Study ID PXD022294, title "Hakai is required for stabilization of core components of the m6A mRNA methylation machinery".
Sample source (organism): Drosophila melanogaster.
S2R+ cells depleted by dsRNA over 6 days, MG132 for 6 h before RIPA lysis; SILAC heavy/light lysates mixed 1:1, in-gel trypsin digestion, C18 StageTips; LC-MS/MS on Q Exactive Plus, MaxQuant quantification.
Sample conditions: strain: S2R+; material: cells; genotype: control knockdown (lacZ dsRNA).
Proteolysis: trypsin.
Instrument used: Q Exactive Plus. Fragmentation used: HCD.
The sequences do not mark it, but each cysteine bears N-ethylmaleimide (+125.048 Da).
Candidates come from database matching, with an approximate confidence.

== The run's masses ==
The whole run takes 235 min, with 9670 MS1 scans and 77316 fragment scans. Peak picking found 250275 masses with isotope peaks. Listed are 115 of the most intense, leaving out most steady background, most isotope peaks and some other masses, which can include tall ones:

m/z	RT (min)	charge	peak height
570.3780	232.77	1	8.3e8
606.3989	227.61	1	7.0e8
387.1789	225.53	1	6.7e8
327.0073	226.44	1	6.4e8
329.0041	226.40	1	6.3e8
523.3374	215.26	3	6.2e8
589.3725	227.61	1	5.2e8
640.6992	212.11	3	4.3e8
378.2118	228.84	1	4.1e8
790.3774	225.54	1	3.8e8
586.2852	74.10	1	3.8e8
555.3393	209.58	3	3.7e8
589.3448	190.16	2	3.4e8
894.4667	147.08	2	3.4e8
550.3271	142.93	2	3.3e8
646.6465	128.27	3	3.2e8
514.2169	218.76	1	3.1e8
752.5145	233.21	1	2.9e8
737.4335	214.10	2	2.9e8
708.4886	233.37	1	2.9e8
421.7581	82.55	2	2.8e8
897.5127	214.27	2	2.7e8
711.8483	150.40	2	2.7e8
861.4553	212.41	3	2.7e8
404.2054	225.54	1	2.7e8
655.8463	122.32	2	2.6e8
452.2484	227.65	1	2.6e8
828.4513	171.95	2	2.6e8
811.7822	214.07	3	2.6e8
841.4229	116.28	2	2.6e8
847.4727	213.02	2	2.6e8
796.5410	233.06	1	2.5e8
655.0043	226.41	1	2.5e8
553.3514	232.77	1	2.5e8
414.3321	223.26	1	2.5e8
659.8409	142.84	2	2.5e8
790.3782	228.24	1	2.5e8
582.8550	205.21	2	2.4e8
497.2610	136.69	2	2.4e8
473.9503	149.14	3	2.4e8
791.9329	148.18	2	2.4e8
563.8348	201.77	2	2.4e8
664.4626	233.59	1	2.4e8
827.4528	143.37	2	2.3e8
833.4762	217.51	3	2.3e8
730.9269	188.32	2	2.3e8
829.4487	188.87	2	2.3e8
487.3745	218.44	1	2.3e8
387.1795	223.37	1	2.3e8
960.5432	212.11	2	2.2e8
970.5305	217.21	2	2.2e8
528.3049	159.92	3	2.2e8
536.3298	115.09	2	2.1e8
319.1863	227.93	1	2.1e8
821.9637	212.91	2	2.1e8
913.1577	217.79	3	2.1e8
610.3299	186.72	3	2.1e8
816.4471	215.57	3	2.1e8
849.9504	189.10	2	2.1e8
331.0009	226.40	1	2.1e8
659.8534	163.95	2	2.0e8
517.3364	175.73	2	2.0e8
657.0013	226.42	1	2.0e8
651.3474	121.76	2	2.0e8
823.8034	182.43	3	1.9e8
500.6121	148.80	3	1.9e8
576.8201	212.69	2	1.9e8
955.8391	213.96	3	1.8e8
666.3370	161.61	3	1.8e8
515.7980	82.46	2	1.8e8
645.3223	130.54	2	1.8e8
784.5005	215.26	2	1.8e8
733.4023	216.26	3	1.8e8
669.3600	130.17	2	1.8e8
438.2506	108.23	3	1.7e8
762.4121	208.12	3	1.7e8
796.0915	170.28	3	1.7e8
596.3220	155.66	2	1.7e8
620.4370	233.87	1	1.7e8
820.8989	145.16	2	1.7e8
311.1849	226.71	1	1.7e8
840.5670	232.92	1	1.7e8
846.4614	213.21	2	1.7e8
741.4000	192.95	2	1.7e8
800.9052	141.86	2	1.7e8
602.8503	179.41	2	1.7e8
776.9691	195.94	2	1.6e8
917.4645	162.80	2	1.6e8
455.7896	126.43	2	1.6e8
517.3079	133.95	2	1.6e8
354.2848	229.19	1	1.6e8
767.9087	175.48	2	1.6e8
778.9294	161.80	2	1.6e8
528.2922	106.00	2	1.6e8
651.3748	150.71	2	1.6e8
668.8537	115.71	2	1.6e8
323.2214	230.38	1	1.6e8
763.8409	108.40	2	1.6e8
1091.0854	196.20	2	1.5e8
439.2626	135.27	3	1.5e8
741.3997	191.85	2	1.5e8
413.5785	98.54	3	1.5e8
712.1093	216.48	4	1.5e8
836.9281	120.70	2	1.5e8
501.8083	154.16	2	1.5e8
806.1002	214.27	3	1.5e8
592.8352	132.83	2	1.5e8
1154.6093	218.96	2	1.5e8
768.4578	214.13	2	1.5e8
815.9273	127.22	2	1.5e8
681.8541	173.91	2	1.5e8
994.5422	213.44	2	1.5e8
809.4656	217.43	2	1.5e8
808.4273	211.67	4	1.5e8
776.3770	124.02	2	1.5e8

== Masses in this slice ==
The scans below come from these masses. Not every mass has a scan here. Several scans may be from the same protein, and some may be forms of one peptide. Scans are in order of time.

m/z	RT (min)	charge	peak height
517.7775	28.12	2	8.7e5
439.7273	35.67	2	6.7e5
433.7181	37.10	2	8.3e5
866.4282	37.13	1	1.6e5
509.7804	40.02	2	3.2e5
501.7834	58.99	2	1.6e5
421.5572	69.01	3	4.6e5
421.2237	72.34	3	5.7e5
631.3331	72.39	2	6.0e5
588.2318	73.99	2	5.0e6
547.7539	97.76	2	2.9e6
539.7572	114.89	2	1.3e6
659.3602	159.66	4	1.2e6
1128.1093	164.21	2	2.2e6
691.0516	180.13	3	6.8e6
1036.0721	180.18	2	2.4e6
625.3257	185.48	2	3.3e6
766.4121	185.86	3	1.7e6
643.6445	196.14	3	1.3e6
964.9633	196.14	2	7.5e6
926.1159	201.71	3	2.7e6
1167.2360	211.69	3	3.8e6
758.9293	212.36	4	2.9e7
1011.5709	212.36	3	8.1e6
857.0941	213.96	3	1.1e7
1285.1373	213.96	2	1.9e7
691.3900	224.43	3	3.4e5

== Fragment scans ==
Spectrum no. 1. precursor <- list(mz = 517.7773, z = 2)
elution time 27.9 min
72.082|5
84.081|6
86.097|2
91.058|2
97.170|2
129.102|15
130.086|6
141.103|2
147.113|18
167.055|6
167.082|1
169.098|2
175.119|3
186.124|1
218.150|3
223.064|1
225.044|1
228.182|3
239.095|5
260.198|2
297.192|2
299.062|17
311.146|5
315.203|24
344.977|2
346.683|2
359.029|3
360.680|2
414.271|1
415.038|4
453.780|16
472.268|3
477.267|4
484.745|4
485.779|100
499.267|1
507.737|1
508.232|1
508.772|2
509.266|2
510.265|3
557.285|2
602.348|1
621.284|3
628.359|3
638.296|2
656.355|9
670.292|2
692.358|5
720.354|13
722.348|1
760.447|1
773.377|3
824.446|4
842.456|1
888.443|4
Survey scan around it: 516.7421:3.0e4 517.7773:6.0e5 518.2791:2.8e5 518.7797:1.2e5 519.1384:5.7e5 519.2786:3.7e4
Fragment annotation: y1+ (147.113), y2+ (218.150), y3+ (315.203), y4+ (414.271), b5+ (621.284), b5++ (311.146), b6+ (720.354), b6++ (360.680), b8+ (888.443), y1-H2O+ (129.102), y1-NH3+ (130.086), y3-H2O+ (297.192), b5-CH4SO+ (557.285), b6-CH4SO+ (656.355), b8-CH4SO+ (824.446), a2+ (228.182), a6+ (692.358), precursor-CH4SO++ (485.779), precursor-H2O++ (508.772), precursor-NH3++ (509.266), imm. V (72.082), imm. K-NH3 (84.081)
Match: RVM[Oxidation]AM[Oxidation]VPAK, confident
Source protein: Fatty acid synthase (FASN1, B7Z001)

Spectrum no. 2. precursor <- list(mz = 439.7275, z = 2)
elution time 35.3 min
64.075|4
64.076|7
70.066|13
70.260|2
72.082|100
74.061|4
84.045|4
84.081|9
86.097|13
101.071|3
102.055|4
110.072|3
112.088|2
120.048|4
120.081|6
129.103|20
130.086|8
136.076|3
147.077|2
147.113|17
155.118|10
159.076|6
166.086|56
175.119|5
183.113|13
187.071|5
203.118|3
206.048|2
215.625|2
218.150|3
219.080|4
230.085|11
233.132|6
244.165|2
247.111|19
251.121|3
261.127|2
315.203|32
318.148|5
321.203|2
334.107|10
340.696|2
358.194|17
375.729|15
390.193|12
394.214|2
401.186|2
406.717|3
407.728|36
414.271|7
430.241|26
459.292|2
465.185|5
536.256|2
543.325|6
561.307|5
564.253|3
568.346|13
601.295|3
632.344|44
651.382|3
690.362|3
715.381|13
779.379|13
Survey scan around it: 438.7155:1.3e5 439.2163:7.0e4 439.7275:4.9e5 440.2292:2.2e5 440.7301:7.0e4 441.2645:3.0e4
Relative to scan 1, the neutral mass is about 156.10 Da lighter. The peaks in common include scan 1's y1+, y2+, y3+ and y4+. Shifted by that mass: that scan's b5+ to 465.185 (b4+ here), b6+ to 564.253 (b5+ here).
Fragment annotation: y1+ (147.113), y2+ (218.150), y3+ (315.203), y4+ (414.271), y5+ (561.307), y6+ (632.344), y7+ (779.379), y7++ (390.193), b2+ (247.111), b3+ (318.148), b4+ (465.185), b5+ (564.253), y1-H2O+ (129.103), y1-NH3+ (130.086), y6-CH4SO+ (568.346), y7-CH4SO+ (715.381), y7-CH4SO++ (358.194), b2-CH4SO+ (183.113), b4-CH4SO+ (401.186), a5+ (536.256), precursor-CH4SO++ (407.728), internal M[Oxidation]A (219.080), imm. P (70.066), imm. V (72.082), imm. K-NH3 (84.081)
Match: VM[Oxidation]AM[Oxidation]VPAK, confident
Source protein: Fatty acid synthase (FASN1, B7Z001)

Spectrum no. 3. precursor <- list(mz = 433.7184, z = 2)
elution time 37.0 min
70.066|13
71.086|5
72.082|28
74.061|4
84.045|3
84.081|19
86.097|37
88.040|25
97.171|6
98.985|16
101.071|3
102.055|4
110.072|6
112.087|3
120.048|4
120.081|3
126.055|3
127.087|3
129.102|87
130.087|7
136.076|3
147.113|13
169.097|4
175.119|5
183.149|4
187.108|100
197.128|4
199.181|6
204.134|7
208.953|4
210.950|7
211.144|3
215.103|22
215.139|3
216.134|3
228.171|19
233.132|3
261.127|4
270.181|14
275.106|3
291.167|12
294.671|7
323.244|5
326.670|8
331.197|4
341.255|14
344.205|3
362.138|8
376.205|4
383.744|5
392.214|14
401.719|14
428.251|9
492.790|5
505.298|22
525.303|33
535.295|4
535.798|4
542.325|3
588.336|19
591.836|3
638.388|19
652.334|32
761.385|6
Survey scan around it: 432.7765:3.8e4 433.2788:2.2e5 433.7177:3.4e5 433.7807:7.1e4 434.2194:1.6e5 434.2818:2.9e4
Fragment annotation: y1+ (147.113), y2+ (204.134), y3+ (291.167), y4+ (392.214), y5+ (505.298), y6+ (652.334), y6++ (326.670), y7++ (376.205), b2+ (215.103), b3+ (362.138), y1-H2O+ (129.102), y1-NH3+ (130.087), y6-CH4SO+ (588.336), y6-CH4SO++ (294.671), y7-CH4SO++ (344.205), a1+ (88.040), a2+ (187.108), precursor-CH4SO++ (401.719), internal LT-H2O (197.128), internal LT (215.139), internal M[Oxidation]L-CO (233.132), internal M[Oxidation]L (261.127), imm. V (72.082), imm. T (74.061), imm. K-NH3 (84.081), imm. L/I (86.097)
Match: DVM[Oxidation]LTSGK, confident
Source protein: Fatty acid synthase (FASN1, B7Z001)
Apparently also in the isolation window: VKLPPPSK [z=2] - b2+ (228.171), y3+ (331.197), b3+ (341.255), y4+ (428.251), y5+ (525.303), y6+ (638.388)

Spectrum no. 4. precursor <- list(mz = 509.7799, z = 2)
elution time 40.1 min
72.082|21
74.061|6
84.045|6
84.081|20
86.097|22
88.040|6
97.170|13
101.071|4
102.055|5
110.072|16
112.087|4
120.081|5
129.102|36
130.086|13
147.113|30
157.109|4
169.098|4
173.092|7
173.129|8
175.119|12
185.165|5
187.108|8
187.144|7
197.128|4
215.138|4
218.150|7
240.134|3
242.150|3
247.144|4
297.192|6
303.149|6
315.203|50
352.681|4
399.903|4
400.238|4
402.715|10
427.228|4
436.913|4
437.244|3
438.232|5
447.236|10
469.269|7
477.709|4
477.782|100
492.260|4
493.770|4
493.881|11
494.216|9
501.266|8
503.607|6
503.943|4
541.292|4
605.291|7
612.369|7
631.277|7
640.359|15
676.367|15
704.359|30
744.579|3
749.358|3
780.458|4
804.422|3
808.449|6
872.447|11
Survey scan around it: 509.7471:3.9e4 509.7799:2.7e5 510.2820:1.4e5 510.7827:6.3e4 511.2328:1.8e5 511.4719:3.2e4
Compared with scan 1, the neutral mass is about 15.99 Da lighter. Recurring here: scan 1's y1+, y2+ and y3+. Shifted by that mass, divided by the ion's charge: that scan's b5+ to 605.291, b5++ to 303.149, b6+ to 704.359, b6++ to 352.681, b8+ to 872.447.
Fragment annotation: y1+ (147.113), y2+ (218.150), y3+ (315.203), b5+ (605.291), b5++ (303.149), b6+ (704.359), b6++ (352.681), b8+ (872.447), y1-H2O+ (129.102), y1-NH3+ (130.086), y3-H2O+ (297.192), b5-CH4SO+ (541.292), b6-CH4SO+ (640.359), b8-CH4SO+ (808.449), a6+ (676.367), precursor-CH4SO++ (477.782), precursor-NH3++ (501.266), imm. V (72.082), imm. K-NH3 (84.081), imm. R-NH3 (112.087)
Match: RVMAM[Oxidation]VPAK, possible / RVM[Oxidation]AMVPAK, possible
The peaks do not settle the modification site.
Source protein: Fatty acid synthase (FASN1, B7Z001)

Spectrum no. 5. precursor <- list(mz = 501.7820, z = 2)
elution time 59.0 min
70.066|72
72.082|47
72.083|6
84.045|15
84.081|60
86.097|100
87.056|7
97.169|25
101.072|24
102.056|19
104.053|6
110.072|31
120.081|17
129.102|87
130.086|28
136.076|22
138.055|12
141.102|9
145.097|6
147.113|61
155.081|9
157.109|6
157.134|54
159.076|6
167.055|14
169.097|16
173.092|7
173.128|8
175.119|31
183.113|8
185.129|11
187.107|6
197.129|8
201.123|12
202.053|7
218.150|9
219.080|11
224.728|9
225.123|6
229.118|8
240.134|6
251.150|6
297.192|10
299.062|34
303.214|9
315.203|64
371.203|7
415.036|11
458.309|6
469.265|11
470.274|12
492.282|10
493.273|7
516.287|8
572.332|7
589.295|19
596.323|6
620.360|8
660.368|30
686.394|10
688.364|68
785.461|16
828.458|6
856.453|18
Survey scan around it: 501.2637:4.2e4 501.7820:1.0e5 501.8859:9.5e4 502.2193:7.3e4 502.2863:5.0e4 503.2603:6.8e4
Compared with scan 1, the neutral mass is about 31.99 Da lighter. The peaks in common include that scan's y1+, y2+ and y3+. Moved by the same mass: that scan's b5+ to 589.295, b6+ to 688.364, b8+ to 856.453.
Fragment annotation: y1+ (147.113), y2+ (218.150), y3+ (315.203), b5+ (589.295), b6+ (688.364), b8+ (856.453), y1-H2O+ (129.102), y1-NH3+ (130.086), y2-NH3+ (201.123), y3-H2O+ (297.192), a6+ (660.368), a8+ (828.458), precursor-NH3++ (493.273), imm. P (70.066), imm. V (72.082), imm. K-NH3 (84.081), imm. M (104.053)
Match: RVMAMVPAK, probable
Source protein: Fatty acid synthase (FASN1, B7Z001)

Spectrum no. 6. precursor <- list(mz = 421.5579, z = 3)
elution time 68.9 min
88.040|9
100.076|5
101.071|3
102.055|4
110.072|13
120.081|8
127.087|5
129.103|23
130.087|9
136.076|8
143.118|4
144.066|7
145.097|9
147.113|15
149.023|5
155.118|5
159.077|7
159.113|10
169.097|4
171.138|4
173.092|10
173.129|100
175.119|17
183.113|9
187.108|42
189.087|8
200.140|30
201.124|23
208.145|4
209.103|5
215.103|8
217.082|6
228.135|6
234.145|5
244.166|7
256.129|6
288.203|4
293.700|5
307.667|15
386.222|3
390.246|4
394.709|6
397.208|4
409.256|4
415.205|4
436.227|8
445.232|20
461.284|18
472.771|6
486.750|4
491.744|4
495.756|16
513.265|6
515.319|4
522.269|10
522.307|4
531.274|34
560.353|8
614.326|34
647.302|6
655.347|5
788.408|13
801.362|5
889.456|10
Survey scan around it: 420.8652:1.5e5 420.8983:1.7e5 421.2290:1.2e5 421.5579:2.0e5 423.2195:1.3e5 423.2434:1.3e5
Fragment annotation: y1+ (175.119), y3+ (390.246), y4+ (461.284), y5+ (560.353), y6+ (788.408), y6++ (394.709), y7+ (889.456), y7++ (445.232), y8++ (495.756), y9++ (531.274), b2+ (201.124), y7-H2O++ (436.227), y8-H2O++ (486.750), y9-H2O++ (522.269), b2-H2O+ (183.113), a2+ (173.129), a3+ (244.166), internal AT-CO (145.097), internal AS (159.077), internal AT (173.092)
Match: SLATTCVASKR as its M+1 isotope, confident
Source protein: Fatty acid synthase (FASN1, B7Z001)

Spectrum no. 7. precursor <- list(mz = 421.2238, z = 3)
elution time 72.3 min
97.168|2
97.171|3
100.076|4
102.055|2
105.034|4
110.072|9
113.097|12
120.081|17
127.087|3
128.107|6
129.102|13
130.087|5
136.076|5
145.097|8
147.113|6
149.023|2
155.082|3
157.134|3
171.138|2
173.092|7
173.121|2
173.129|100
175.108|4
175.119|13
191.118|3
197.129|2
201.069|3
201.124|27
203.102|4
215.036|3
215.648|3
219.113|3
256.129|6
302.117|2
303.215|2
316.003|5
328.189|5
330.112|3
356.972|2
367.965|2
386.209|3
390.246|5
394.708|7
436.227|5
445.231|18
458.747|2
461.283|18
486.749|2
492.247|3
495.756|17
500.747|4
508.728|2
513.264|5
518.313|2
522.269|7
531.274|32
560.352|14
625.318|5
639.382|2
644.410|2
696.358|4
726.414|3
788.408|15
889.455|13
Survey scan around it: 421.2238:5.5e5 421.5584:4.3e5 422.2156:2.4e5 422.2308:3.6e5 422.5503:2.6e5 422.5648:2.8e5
Fragment annotation: y1+ (175.119), y2+ (303.215), y3+ (390.246), y4+ (461.283), y5+ (560.352), y6+ (788.408), y6++ (394.708), y7+ (889.455), y7++ (445.231), y8++ (495.756), y9++ (531.274), b2+ (201.124), y7-H2O++ (436.227), y8-H2O++ (486.749), y9-H2O++ (522.269), a2+ (173.129), internal AT-CO (145.097), internal AT-H2O (155.082), internal AT (173.092), internal TT-CO (175.108), internal TT (203.102), internal TC-CO (302.117), internal TC (330.112)
Match: SLATTCVASKR, confident
Source protein: Fatty acid synthase (FASN1, B7Z001)

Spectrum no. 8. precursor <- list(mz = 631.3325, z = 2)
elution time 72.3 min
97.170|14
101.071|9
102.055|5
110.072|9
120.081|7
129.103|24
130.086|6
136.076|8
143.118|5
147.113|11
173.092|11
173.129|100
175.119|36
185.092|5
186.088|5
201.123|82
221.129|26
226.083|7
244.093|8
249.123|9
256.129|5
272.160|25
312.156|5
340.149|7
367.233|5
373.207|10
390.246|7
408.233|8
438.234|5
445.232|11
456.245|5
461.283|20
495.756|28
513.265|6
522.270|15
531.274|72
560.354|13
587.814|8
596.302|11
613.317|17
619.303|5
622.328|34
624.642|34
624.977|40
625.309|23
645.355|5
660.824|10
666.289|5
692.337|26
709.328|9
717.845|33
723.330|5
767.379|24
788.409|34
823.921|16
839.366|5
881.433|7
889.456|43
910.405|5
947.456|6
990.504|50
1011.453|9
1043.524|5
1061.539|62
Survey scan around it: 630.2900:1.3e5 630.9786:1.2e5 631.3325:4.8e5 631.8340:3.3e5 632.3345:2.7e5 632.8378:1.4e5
The same neutral mass as scan 7, at another charge and at about the same time. The peaks in common include that scan's y3+, y4+, y5+, y6+, y7+, y7++, y8++ and y9++.
Fragment annotation: y1+ (175.119), y3+ (390.246), y4+ (461.283), y5+ (560.354), y6+ (788.409), y7+ (889.456), y7++ (445.232), y8+ (990.504), y8++ (495.756), y9+ (1061.539), y9++ (531.274), y10++ (587.814), b2+ (201.123), b3+ (272.160), b4+ (373.207), y9-H2O+ (1043.524), y9-H2O++ (522.270), b5-H2O+ (456.245), a2+ (173.129), precursor-H2O++ (622.328), internal AT (173.092)
Match: SLATTCVASKR, confident
Source protein: Fatty acid synthase (FASN1, B7Z001)

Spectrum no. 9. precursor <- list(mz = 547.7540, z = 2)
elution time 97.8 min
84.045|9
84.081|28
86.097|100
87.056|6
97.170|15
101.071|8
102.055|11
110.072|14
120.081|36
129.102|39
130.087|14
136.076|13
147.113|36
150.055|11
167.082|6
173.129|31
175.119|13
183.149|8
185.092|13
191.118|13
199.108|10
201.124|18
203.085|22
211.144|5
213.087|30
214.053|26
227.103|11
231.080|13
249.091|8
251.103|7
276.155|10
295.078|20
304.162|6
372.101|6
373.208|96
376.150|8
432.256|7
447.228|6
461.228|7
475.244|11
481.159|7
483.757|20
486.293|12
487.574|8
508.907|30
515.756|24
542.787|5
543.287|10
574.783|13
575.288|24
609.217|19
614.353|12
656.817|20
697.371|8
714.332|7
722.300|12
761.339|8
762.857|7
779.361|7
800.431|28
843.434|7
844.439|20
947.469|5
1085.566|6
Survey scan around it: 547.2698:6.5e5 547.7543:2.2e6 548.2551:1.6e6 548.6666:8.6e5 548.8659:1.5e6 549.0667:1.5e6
Fragment annotation: y1+ (147.113), y2+ (276.155), y3+ (373.208), y4+ (486.293), y5+ (614.353), y6+ (800.431), y7+ (947.469), b2+ (295.078), b3+ (481.159), b4+ (609.217), b5+ (722.300), y1-H2O+ (129.102), y1-NH3+ (130.087), b2-CH4SO+ (231.080), precursor-CH4SO++ (515.756), imm. E-H2O (84.045), imm. K-NH3 (84.081), imm. L/I (86.097), imm. Q (101.071), imm. E (102.055)
Match: M[Oxidation]M[Oxidation]WQIPEK, confident
Source protein: Fatty acid synthase (FASN1, B7Z001)

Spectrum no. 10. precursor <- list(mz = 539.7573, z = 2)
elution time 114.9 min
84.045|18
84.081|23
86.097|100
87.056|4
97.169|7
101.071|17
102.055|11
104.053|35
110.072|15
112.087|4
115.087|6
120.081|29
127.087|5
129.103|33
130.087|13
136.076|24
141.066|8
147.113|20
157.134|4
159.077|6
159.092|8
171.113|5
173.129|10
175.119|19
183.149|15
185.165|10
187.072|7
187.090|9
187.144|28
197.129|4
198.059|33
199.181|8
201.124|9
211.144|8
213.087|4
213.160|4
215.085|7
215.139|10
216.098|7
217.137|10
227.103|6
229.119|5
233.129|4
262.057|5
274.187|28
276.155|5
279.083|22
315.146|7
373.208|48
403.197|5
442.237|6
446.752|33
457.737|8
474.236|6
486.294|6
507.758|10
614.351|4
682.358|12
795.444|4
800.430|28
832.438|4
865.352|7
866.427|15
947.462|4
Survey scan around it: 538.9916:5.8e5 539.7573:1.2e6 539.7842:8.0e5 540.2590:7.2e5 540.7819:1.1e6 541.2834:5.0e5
Against scan 9, the neutral mass is about 15.99 Da lighter. The peaks in common include scan 9's y1+, y2+, y3+, y4+, y5+, y6+ and y7+. Shifted by that mass: scan 9's b2+ to 279.083.
Fragment annotation: y1+ (147.113), y2+ (276.155), y3+ (373.208), y4+ (486.294), y5+ (614.351), y6+ (800.430), y7+ (947.462), y7++ (474.236), b2+ (279.083), y1-H2O+ (129.103), y1-NH3+ (130.087), y7-CH4SO++ (442.237), b2-CH4SO+ (215.085), precursor-CH4SO++ (507.758), imm. E-H2O (84.045), imm. K-NH3 (84.081), imm. L/I (86.097), imm. Q (101.071), imm. E (102.055), imm. M (104.053), imm. W (159.092)
Match: MM[Oxidation]WQIPEK, probable
Source protein: Fatty acid synthase (FASN1, B7Z001)

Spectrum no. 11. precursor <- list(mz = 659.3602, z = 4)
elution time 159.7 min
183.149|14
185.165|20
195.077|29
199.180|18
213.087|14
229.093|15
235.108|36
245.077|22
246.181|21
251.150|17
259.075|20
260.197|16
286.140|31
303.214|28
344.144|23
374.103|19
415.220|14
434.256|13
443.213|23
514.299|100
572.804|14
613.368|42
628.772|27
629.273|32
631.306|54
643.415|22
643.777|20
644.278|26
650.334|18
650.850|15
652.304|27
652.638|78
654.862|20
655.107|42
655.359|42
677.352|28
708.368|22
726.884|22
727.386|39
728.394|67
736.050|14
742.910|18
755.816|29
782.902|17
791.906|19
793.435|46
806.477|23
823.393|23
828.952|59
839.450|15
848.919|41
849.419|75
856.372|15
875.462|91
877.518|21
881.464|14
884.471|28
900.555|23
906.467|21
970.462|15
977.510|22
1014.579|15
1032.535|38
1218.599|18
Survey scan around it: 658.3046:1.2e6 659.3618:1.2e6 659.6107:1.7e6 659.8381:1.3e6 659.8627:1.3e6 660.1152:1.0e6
Fragment annotation: y2+ (246.181), y6+ (643.415), y7+ (806.477), y8+ (877.518), y9+ (1014.579), y13++ (742.910), y14++ (793.435), y15++ (828.952), b2+ (251.150), y16-NH3++ (884.471), b16-NH3++ (906.467), precursor-H2O++++ (654.862), precursor-NH3++++ (655.107), internal ATLQ[Deamidated] (415.220), precursor-NH3++++ isotope (655.359)
Match: HLKLETQQATLQ[Deamidated]VEHAYVNALVK, likely
Source protein: Fatty acid synthase (FASN1, B7Z001), if the peptide is right

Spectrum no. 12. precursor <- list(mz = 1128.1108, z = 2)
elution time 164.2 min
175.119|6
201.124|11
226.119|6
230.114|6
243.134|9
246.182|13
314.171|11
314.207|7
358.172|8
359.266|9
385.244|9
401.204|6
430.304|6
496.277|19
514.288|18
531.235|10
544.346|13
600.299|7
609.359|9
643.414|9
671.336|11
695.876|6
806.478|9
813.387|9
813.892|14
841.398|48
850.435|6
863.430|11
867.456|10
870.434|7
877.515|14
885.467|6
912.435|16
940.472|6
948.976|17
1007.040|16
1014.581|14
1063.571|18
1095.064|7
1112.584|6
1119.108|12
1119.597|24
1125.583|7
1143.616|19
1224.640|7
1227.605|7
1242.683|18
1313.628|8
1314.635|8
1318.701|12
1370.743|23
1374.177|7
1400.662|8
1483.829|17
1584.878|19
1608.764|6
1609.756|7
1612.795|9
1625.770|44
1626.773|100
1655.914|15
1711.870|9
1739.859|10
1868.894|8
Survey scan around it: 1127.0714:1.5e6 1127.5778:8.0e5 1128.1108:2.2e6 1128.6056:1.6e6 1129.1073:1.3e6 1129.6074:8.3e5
Fragment annotation: y2+ (246.182), y3+ (359.266), y4+ (430.304), y5+ (544.346), y6+ (643.414), y7+ (806.478), y8+ (877.515), y9+ (1014.581), y10+ (1143.616), y11+ (1242.683), y12+ (1370.743), y13+ (1483.829), y14+ (1584.878), y15+ (1655.914), y18++ (1007.040), b2+ (243.134), b5+ (600.299), b6+ (671.336), b8+ (885.467), b14+ (1612.795), b15+ (1711.870), b17++ (948.976), b8-H2O+ (867.456), b17-NH3++ (940.472), precursor-H2O++ (1119.108), precursor-NH3++ (1119.597), internal TQ (230.114), internal TQQ (358.172)
Match: LETQQATLQVEHAYVNALVK, probable
Source protein: Fatty acid synthase (FASN1, B7Z001)
Apparently also in the isolation window: TVIAELPQSSNSLAPNVCQR [z=2] - y1+ (175.119), b2+ (201.124), b3+ (314.207), b4+ (385.244), b5+ (514.288), y3+ (531.235), y6+ (841.398), y7+ (912.435), y11+ (1313.628), y12+ (1400.662), y14+ (1625.770)

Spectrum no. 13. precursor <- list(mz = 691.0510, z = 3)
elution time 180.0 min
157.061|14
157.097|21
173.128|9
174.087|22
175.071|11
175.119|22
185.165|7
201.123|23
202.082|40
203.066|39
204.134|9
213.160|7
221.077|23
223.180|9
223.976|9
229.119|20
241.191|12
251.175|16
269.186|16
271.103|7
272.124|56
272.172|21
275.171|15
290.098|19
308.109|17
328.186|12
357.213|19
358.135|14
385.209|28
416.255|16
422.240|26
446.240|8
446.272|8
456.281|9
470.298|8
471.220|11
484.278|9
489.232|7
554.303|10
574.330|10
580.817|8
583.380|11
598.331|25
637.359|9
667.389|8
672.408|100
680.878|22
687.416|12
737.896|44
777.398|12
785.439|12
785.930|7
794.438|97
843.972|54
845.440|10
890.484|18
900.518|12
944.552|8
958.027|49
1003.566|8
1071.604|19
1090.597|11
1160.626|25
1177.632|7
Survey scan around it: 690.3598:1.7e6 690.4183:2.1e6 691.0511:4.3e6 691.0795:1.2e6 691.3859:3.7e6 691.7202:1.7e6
Fragment annotation: y1+ (175.119), y4+ (446.272), y5+ (574.330), y6+ (687.416), y8+ (944.552), y10+ (1160.626), y10++ (580.817), y11++ (637.359), y12++ (680.878), y13++ (737.896), y14++ (794.438), y15++ (843.972), y16++ (900.518), y17++ (958.027), b2+ (157.097), b3+ (272.124), b4+ (385.209), b5+ (484.278), y14-H2O++ (785.439), y14-NH3++ (785.930), a4+ (357.213), a5+ (456.281), internal SL-CO (173.128), internal LV-CO (185.165), internal SL (201.123), internal LV (213.160), internal DL (229.119), internal VDL (328.186)
Match: GVDLVLNSLSEEKLQASIR, confident
Source protein: Fatty acid synthase (FASN1, B7Z001)
Apparently also in the isolation window: NSSSILKDILSDS [z=2] - b2+ (202.082), y2+ (221.077), y3+ (308.109), b5+ (489.232), y7+ (777.398), b8+ (845.440), y8+ (890.484), y9+ (1003.566), b10+ (1071.604), y10+ (1090.597), y11+ (1177.632)

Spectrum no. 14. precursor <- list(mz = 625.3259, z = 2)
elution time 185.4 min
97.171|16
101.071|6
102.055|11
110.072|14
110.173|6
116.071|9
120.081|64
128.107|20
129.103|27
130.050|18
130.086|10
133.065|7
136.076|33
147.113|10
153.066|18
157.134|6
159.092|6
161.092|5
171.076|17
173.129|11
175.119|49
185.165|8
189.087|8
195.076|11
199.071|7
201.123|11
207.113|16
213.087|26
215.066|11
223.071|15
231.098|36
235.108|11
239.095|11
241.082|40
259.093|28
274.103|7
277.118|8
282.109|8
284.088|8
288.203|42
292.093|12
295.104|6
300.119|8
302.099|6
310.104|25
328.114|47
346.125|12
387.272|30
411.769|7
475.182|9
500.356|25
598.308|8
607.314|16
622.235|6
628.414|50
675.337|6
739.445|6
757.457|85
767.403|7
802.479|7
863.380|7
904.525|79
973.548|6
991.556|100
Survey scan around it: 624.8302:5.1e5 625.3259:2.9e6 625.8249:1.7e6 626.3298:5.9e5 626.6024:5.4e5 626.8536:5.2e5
Fragment annotation: y1+ (175.119), y2+ (288.203), y3+ (387.272), y4+ (500.356), y5+ (628.414), y6+ (757.457), y7+ (904.525), y8+ (991.556), b2+ (259.093), b3+ (346.125), b5+ (622.235), b7+ (863.380), y6-H2O+ (739.445), y8-H2O+ (973.548), b2-H2O+ (241.082), b3-H2O+ (328.114), b4-H2O+ (475.182), a1+ (130.050), a2+ (231.098), internal TS-CO (161.092), internal TS-H2O (171.076), internal TS (189.087), internal SF-CO (207.113), internal SF (235.108), internal FE (277.118), imm. Q (101.071), imm. E (102.055), imm. F (120.081)
Match: [Acetyl]-DTSFEQLVLR, probable
Source protein: Fatty acid synthase (FASN1, B7Z001)

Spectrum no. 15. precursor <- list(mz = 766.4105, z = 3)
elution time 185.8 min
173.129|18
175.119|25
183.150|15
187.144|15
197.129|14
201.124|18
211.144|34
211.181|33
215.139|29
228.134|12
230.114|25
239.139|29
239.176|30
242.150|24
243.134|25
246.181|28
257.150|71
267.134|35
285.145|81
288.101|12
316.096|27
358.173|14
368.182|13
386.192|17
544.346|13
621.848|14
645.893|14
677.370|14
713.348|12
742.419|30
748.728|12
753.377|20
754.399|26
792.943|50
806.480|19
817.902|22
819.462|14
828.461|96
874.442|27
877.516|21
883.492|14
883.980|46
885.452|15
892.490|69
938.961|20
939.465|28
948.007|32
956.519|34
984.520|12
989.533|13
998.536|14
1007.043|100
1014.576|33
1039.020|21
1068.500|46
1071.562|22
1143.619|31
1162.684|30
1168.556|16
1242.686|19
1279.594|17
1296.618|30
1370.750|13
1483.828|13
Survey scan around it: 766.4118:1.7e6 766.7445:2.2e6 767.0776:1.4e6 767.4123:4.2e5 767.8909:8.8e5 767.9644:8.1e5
Relative to scan 12, this peptide measures about 42.00 Da heavier. The peaks in common include scan 12's y7+, y8+, y9+, y10+, y11+, y12+, y13+ and y18++. Moved by the same mass: scan 12's b2+ to 285.145, b6+ to 713.348.
Fragment annotation: y2+ (246.181), y5+ (544.346), y7+ (806.480), y8+ (877.516), y9+ (1014.576), y10+ (1143.619), y11+ (1242.686), y11++ (621.848), y12+ (1370.750), y13+ (1483.828), y13++ (742.419), y14++ (792.943), y15++ (828.461), y16++ (892.490), y17++ (956.519), y18++ (1007.043), y19++ (1071.562), b2+ (285.145), b3+ (386.192), b6+ (713.348), y15-H2O++ (819.462), y16-H2O++ (883.492), y16-NH3++ (883.980), y17-NH3++ (948.007), y18-NH3++ (998.536), b2-H2O+ (267.134), b3-H2O+ (368.182), a2+ (257.150), internal TL-CO (187.144), internal TL-H2O (197.129), internal TL (215.139), internal QV (228.134), internal TQ (230.114), internal LQ (242.150), internal TQQ (358.173)
Match: [Acetyl]-LETQQATLQVEHAYVNALVK, likely
Source protein: Fatty acid synthase (FASN1, B7Z001), if the peptide is right

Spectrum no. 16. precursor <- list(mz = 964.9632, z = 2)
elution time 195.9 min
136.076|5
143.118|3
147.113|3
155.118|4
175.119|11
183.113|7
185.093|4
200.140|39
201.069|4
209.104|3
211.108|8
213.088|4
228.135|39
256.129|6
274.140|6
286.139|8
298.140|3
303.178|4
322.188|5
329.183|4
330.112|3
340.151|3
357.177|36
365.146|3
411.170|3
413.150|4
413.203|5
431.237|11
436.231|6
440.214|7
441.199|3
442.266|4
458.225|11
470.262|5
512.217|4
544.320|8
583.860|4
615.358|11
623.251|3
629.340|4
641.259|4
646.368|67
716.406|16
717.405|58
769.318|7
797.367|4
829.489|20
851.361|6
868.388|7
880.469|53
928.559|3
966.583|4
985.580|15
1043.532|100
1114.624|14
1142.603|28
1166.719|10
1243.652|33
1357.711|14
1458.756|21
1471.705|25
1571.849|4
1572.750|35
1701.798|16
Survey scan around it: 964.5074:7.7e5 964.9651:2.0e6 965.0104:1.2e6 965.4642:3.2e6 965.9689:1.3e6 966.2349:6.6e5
Fragment annotation: y1+ (175.119), y2+ (322.188), y3+ (436.231), y5+ (646.368), y6+ (717.405), y7+ (880.469), y8+ (1043.532), y9+ (1142.603), y10+ (1243.652), y11+ (1471.705), y12+ (1572.750), y13+ (1701.798), b2+ (228.135), b3+ (357.177), b4+ (458.225), y5-NH3+ (629.340), b2-NH3+ (211.108), b3-NH3+ (340.151), b4-H2O+ (440.214), b4-NH3+ (441.199), b6-H2O+ (769.318), b7-H2O+ (868.388), a2+ (200.140), a3+ (329.183), internal TC (330.112), imm. Y (136.076)
Match: NLETCTVYYAPINFR, confident
Source protein: Fatty acid synthase (FASN1, B7Z001)

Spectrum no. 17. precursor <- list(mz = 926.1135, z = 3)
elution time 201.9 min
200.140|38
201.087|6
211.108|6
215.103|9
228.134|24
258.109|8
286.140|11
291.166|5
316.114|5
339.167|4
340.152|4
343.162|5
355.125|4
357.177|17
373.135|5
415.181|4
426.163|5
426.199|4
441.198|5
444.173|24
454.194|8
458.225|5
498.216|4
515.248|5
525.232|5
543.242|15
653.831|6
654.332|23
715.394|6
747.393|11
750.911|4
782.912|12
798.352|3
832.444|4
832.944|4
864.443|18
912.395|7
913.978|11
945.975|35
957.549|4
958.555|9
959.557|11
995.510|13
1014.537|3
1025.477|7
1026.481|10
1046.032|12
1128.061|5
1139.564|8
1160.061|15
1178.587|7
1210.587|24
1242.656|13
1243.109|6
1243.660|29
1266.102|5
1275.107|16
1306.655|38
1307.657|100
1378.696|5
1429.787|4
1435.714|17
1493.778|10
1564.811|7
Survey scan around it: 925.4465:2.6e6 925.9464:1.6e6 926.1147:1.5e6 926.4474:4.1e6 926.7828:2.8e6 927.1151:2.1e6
Relative to scan 16, this peptide measures about 847.41 Da heavier. The peaks in common include that scan's b2+, b3+ and b4+. Moved by the same mass: that scan's y5+ to 1493.778 (y13+ here), y6+ to 1564.811 (y14+ here).
Fragment annotation: y3+ (291.166), y13+ (1493.778), y13++ (747.393), y14+ (1564.811), y14++ (782.912), y15++ (864.443), y16++ (945.975), y17++ (995.510), y18++ (1046.032), y19++ (1160.061), y20++ (1210.587), y21++ (1275.107), b2+ (228.134), b3+ (357.177), b4+ (458.225), y13-CH4SO+ (1429.787), y13-CH4SO++ (715.394), y14-CH4SO++ (750.911), y15-CH4SO++ (832.444), y16-CH4SO++ (913.978), y19-CH4SO++ (1128.061), y20-CH4SO++ (1178.587), y21-CH4SO++ (1243.109), y21-H2O++ (1266.102), b2-NH3+ (211.108), b3-H2O+ (339.167), b3-NH3+ (340.152), b4-NH3+ (441.198), a2+ (200.140), y15-CH4SO++ isotope (832.944)
Match: NLETCTVYYAPINFRDVM[Oxidation]LTSGK, probable
Source protein: Fatty acid synthase (FASN1, B7Z001)

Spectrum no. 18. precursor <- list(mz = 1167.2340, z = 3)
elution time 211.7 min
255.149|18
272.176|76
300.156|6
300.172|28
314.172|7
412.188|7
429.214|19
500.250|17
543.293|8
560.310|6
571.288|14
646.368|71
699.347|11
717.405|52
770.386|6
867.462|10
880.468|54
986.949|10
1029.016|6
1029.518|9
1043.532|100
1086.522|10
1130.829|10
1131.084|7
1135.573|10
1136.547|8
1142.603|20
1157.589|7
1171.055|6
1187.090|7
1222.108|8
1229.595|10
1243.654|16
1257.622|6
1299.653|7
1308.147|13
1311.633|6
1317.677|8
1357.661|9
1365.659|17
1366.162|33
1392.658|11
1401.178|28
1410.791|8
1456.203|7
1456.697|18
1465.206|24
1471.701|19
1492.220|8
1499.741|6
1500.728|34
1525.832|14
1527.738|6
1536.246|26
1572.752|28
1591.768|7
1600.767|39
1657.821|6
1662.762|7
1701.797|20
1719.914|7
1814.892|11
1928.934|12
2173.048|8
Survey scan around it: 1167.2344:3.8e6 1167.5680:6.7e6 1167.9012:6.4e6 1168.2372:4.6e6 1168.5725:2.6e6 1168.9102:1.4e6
Against scan 16, this peptide measures about 1570.77 Da heavier. The peaks in common include scan 16's y6+, y7+, y8+, y9+, y10+, y11+, y12+ and y13+.
Fragment annotation: y5+ (646.368), y6+ (717.405), y7+ (880.468), y8+ (1043.532), y9+ (1142.603), y10+ (1243.654), y11+ (1471.701), y12+ (1572.752), y13+ (1701.797), y14+ (1814.892), y15+ (1928.934), y16++ (1029.016), y17++ (1086.522), y20++ (1222.108), y21++ (1257.622), y22++ (1308.147), y23++ (1365.659), y24++ (1401.178), y25++ (1465.206), y26++ (1500.728), y27++ (1536.246), y28++ (1600.767), b2+ (300.172), b3+ (429.214), b4+ (500.250), b5+ (571.288), b6+ (699.347), b7+ (770.386), y24-NH3++ (1392.658), y25-H2O++ (1456.203), y25-NH3++ (1456.697), y26-NH3++ (1492.220), y27-NH3++ (1527.738), y28-H2O++ (1591.768), b13-NH3+ (1311.633), a2+ (272.176), a5+ (543.293), internal IEA (314.172), y16++ isotope (1029.518), y23++ isotope (1366.162)
Match: WIEAAQADTAATVDKNLETCTVYYAPINFR, confident
Source protein: Fatty acid synthase (FASN1, B7Z001)

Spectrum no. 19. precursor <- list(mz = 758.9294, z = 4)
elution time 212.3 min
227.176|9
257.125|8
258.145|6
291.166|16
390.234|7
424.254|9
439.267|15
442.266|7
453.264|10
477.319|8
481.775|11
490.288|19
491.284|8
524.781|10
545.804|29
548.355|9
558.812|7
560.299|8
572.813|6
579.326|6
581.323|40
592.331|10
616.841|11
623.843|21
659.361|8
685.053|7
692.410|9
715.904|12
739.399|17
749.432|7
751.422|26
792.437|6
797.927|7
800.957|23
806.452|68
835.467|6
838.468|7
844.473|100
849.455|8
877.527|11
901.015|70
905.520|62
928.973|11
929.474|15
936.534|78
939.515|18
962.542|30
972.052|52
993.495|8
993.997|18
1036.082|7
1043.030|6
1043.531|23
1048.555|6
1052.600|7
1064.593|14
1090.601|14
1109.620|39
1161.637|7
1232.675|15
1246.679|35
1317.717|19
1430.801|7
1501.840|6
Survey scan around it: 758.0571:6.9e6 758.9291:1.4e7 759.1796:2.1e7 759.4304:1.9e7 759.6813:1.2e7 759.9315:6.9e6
Fragment annotation: y3+ (291.166), y4+ (390.234), y5+ (491.284), y6+ (592.331), y7+ (739.399), y8+ (838.468), y9+ (939.515), y10+ (1052.600), y11+ (1109.620), y12+ (1246.679), y12++ (623.843), y13+ (1317.717), y13++ (659.361), y14+ (1430.801), y14++ (715.904), y15+ (1501.840), y15++ (751.422), y16++ (800.957), y17++ (844.473), y18++ (901.015), y19++ (936.534), y20++ (972.052), y21++ (1036.082), y22++ (1064.593), b2+ (227.176), b4+ (477.319), b5+ (548.355), b7+ (692.410), b8+ (749.432), b9+ (806.452), b10+ (905.520), b10++ (453.264), b11+ (962.542), b11++ (481.775), b12+ (1090.601), b12++ (545.804), b13+ (1161.637), b13++ (581.323), b14+ (1232.675), b14++ (616.841), y16-NH3++ (792.437), y17-H2O++ (835.467), b13-NH3++ (572.813), a10+ (877.527), internal GQA (257.125), internal SVA (258.145)
Match: ILIHAGSGGVGQAAISVALAHGLTVFTTVGSK, confident
Source protein: Fatty acid synthase (FASN1, B7Z001)

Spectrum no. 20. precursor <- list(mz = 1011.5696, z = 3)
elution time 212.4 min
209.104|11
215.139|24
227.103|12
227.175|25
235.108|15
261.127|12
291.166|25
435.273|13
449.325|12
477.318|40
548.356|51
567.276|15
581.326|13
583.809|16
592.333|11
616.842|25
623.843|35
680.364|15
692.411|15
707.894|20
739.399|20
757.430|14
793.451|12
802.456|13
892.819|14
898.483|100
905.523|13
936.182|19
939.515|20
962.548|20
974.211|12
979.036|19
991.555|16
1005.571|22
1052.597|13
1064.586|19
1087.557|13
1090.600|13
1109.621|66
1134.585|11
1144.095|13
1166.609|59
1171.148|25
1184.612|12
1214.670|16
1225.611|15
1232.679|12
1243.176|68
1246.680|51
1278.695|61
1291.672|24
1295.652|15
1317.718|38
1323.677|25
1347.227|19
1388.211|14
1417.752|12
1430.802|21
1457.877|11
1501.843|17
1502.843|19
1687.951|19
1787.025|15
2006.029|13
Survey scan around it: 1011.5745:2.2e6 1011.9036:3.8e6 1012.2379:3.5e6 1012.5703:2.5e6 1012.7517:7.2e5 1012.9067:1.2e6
Same neutral mass as scan 19, in a different charge state and at about the same time. Shared peaks include that scan's y10+, y11+, y12+, y12++, y13+, y14+, y15+ and y22++.
Fragment annotation: y3+ (291.166), y6+ (592.333), y7+ (739.399), y9+ (939.515), y10+ (1052.597), y11+ (1109.621), y12+ (1246.680), y12++ (623.843), y13+ (1317.718), y14+ (1430.802), y15+ (1501.843), y17+ (1687.951), y22++ (1064.586), y25++ (1171.148), y26++ (1214.670), y27++ (1243.176), y28++ (1278.695), y29++ (1347.227), y29+++ (898.483), y30+++ (936.182), b2+ (227.175), b4+ (477.318), b5+ (548.356), b7+ (692.411), b10+ (905.523), b11+ (962.548), b12+ (1090.600), b13++ (581.326), b14+ (1232.679), b14++ (616.842), b20+ (1787.025), b16-H2O++ (707.894), b17-H2O++ (757.430), a4+ (449.325), precursor-H2O+++ (1005.571), internal HA (209.104), internal LT (215.139), internal LIHA (435.273), y15+ isotope (1502.843)
Match: ILIHAGSGGVGQAAISVALAHGLTVFTTVGSK, confident
Source protein: Fatty acid synthase (FASN1, B7Z001)

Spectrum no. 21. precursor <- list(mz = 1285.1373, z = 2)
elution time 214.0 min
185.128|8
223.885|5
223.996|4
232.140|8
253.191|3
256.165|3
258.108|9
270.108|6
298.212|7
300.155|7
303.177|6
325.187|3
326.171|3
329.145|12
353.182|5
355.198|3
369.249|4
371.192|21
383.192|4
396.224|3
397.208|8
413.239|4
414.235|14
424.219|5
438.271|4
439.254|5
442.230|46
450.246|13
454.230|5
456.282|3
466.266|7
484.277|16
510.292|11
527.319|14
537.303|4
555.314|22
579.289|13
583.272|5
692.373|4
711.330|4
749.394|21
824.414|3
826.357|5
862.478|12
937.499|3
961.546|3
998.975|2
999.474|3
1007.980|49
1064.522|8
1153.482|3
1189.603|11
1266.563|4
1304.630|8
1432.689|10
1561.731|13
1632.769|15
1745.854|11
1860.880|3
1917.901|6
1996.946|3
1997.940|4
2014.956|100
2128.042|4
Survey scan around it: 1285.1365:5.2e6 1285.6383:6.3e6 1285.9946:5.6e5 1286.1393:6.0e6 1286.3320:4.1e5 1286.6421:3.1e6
Fragment annotation: y2+ (232.140), y3+ (303.177), y4+ (450.246), y5+ (579.289), y6+ (692.373), y7+ (749.394), y8+ (862.478), y9+ (961.546), y10+ (1189.603), y11+ (1304.630), y12+ (1432.689), y13+ (1561.731), y14+ (1632.769), y15+ (1745.854), y16+ (1860.880), y17+ (1917.901), y18+ (2014.956), y18++ (1007.980), y19+ (2128.042), y19++ (1064.522), b2+ (185.128), b3+ (256.165), b4+ (371.192), b5+ (442.230), b6+ (555.314), b9+ (824.414), b10+ (937.499), y18-H2O+ (1996.946), y18-NH3+ (1997.940), y18-H2O++ (998.975), y18-NH3++ (999.474), b4-H2O+ (353.182), b5-H2O+ (424.219), b6-H2O+ (537.303), a5+ (414.235), a6+ (527.319), internal EQ (258.108), internal PGD (270.108), internal DAL (300.155), internal AEQ (329.145), internal LPGD (383.192), internal DALP (397.208), internal LGLE (413.239), internal PGDLA (454.230), internal PGDLAE (583.272)
Match: LAADALPGDLAEQDCVLGLEFAGR, confident
Source protein: Fatty acid synthase (FASN1, B7Z001)

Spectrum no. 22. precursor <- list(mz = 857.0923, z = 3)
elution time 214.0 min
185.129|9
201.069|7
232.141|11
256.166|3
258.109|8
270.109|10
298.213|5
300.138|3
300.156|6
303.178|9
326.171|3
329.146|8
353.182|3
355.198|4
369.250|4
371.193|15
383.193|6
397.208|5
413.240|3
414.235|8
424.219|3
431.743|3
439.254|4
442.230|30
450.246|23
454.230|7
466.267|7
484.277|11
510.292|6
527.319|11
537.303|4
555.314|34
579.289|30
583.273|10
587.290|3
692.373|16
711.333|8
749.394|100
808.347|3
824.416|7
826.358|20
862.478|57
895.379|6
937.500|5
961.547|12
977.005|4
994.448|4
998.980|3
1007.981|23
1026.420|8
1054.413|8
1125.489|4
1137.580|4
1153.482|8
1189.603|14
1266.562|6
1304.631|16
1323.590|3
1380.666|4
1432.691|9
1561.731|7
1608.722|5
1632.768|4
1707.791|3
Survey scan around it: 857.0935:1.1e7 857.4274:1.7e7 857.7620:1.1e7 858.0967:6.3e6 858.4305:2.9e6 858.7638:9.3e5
The same neutral mass as scan 21, at another charge and at about the same time. The peaks in common include that scan's y8+, y9+, y10+, y11+, y12+, y13+, y14+ and y18++.
Fragment annotation: y2+ (232.141), y3+ (303.178), y4+ (450.246), y5+ (579.289), y6+ (692.373), y7+ (749.394), y8+ (862.478), y8++ (431.743), y9+ (961.547), y10+ (1189.603), y11+ (1304.631), y12+ (1432.691), y13+ (1561.731), y14+ (1632.768), y18++ (1007.981), b2+ (185.129), b3+ (256.166), b4+ (371.193), b5+ (442.230), b6+ (555.314), b9+ (824.416), b10+ (937.500), b12+ (1137.580), b14+ (1380.666), b15+ (1608.722), b16+ (1707.791), y18-H2O++ (998.980), b4-H2O+ (353.182), b5-H2O+ (424.219), b6-H2O+ (537.303), a5+ (414.235), a6+ (527.319), internal EQ (258.109), internal PGD (270.109), internal DAL (300.156), internal AEQ (329.146), internal LPGD (383.193), internal DALP (397.208), internal LGLE (413.240), internal PGDLA (454.230), internal PGDLAE (583.273)
Match: LAADALPGDLAEQDCVLGLEFAGR, confident
Source protein: Fatty acid synthase (FASN1, B7Z001)

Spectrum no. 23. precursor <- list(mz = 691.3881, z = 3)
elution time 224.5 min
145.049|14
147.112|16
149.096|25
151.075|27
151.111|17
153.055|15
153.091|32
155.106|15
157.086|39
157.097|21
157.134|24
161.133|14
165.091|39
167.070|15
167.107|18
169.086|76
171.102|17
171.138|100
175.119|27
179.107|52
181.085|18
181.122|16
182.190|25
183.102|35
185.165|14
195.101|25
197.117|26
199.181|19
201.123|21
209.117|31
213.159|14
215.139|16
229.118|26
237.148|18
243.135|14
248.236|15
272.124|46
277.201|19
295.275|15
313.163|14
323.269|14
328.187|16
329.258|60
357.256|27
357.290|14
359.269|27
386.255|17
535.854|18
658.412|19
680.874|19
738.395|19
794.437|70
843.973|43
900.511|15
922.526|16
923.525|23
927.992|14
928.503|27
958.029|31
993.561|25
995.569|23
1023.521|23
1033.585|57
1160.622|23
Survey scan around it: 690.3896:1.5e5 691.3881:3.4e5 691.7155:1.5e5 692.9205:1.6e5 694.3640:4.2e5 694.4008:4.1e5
Fragment annotation: y1+ (175.119), y10+ (1160.622), y12++ (680.874), y14++ (794.437), y15++ (843.973), y16++ (900.511), y17++ (958.029), b2+ (157.097), b3+ (272.124)
Match: GVDLVLNSLSEEKLQASIR as its M+1 isotope, probable
Source protein: Fatty acid synthase (FASN1, B7Z001)

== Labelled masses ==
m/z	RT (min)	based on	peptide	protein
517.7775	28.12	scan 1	RVM[Oxidation]AM[Oxidation]VPAK	FASN1
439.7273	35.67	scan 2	VM[Oxidation]AM[Oxidation]VPAK	FASN1
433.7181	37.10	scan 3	DVM[Oxidation]LTSGK	FASN1
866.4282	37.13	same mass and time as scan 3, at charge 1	DVM[Oxidation]LTSGK	FASN1
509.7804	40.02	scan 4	RVMAM[Oxidation]VPAK (site uncertain)	FASN1
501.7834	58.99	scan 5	RVMAMVPAK	FASN1
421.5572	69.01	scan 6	SLATTCVASKR as its M+1 isotope	FASN1
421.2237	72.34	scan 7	SLATTCVASKR	FASN1
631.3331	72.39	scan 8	SLATTCVASKR	FASN1
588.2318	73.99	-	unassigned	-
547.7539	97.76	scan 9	M[Oxidation]M[Oxidation]WQIPEK	FASN1
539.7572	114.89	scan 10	MM[Oxidation]WQIPEK	FASN1
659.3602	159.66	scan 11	HLKLETQQATLQ[Deamidated]VEHAYVNALVK (uncertain)	FASN1, if the peptide is right
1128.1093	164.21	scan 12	LETQQATLQVEHAYVNALVK	FASN1
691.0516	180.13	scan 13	GVDLVLNSLSEEKLQASIR	FASN1
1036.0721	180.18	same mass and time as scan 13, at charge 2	GVDLVLNSLSEEKLQASIR	FASN1
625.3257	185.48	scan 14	[Acetyl]-DTSFEQLVLR	FASN1
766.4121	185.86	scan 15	[Acetyl]-LETQQATLQVEHAYVNALVK (uncertain)	FASN1, if the peptide is right
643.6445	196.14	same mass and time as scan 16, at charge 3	NLETCTVYYAPINFR	FASN1
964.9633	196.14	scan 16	NLETCTVYYAPINFR	FASN1
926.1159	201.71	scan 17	NLETCTVYYAPINFRDVM[Oxidation]LTSGK	FASN1
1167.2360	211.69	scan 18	WIEAAQADTAATVDKNLETCTVYYAPINFR	FASN1
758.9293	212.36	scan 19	ILIHAGSGGVGQAAISVALAHGLTVFTTVGSK	FASN1
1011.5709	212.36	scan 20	ILIHAGSGGVGQAAISVALAHGLTVFTTVGSK	FASN1
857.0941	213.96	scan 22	LAADALPGDLAEQDCVLGLEFAGR	FASN1
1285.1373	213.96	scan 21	LAADALPGDLAEQDCVLGLEFAGR	FASN1
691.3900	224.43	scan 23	GVDLVLNSLSEEKLQASIR as its M+1 isotope	FASN1

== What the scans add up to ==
- Scans 1, 2, 3, 4, 5, 6, 7, 8, 9, 10, 12, 13, 14, 16, 17, 18, 19, 20, 21, 22 and 23: 13 peptides of Fatty acid synthase (FASN1, B7Z001). These scans cover residues 1547-1566, 1574-1635, 1641-1668, 1700-1731, 1754-1763 and 1769-1787 of its 2540 residues. Scans 11 and 15 may belong here too.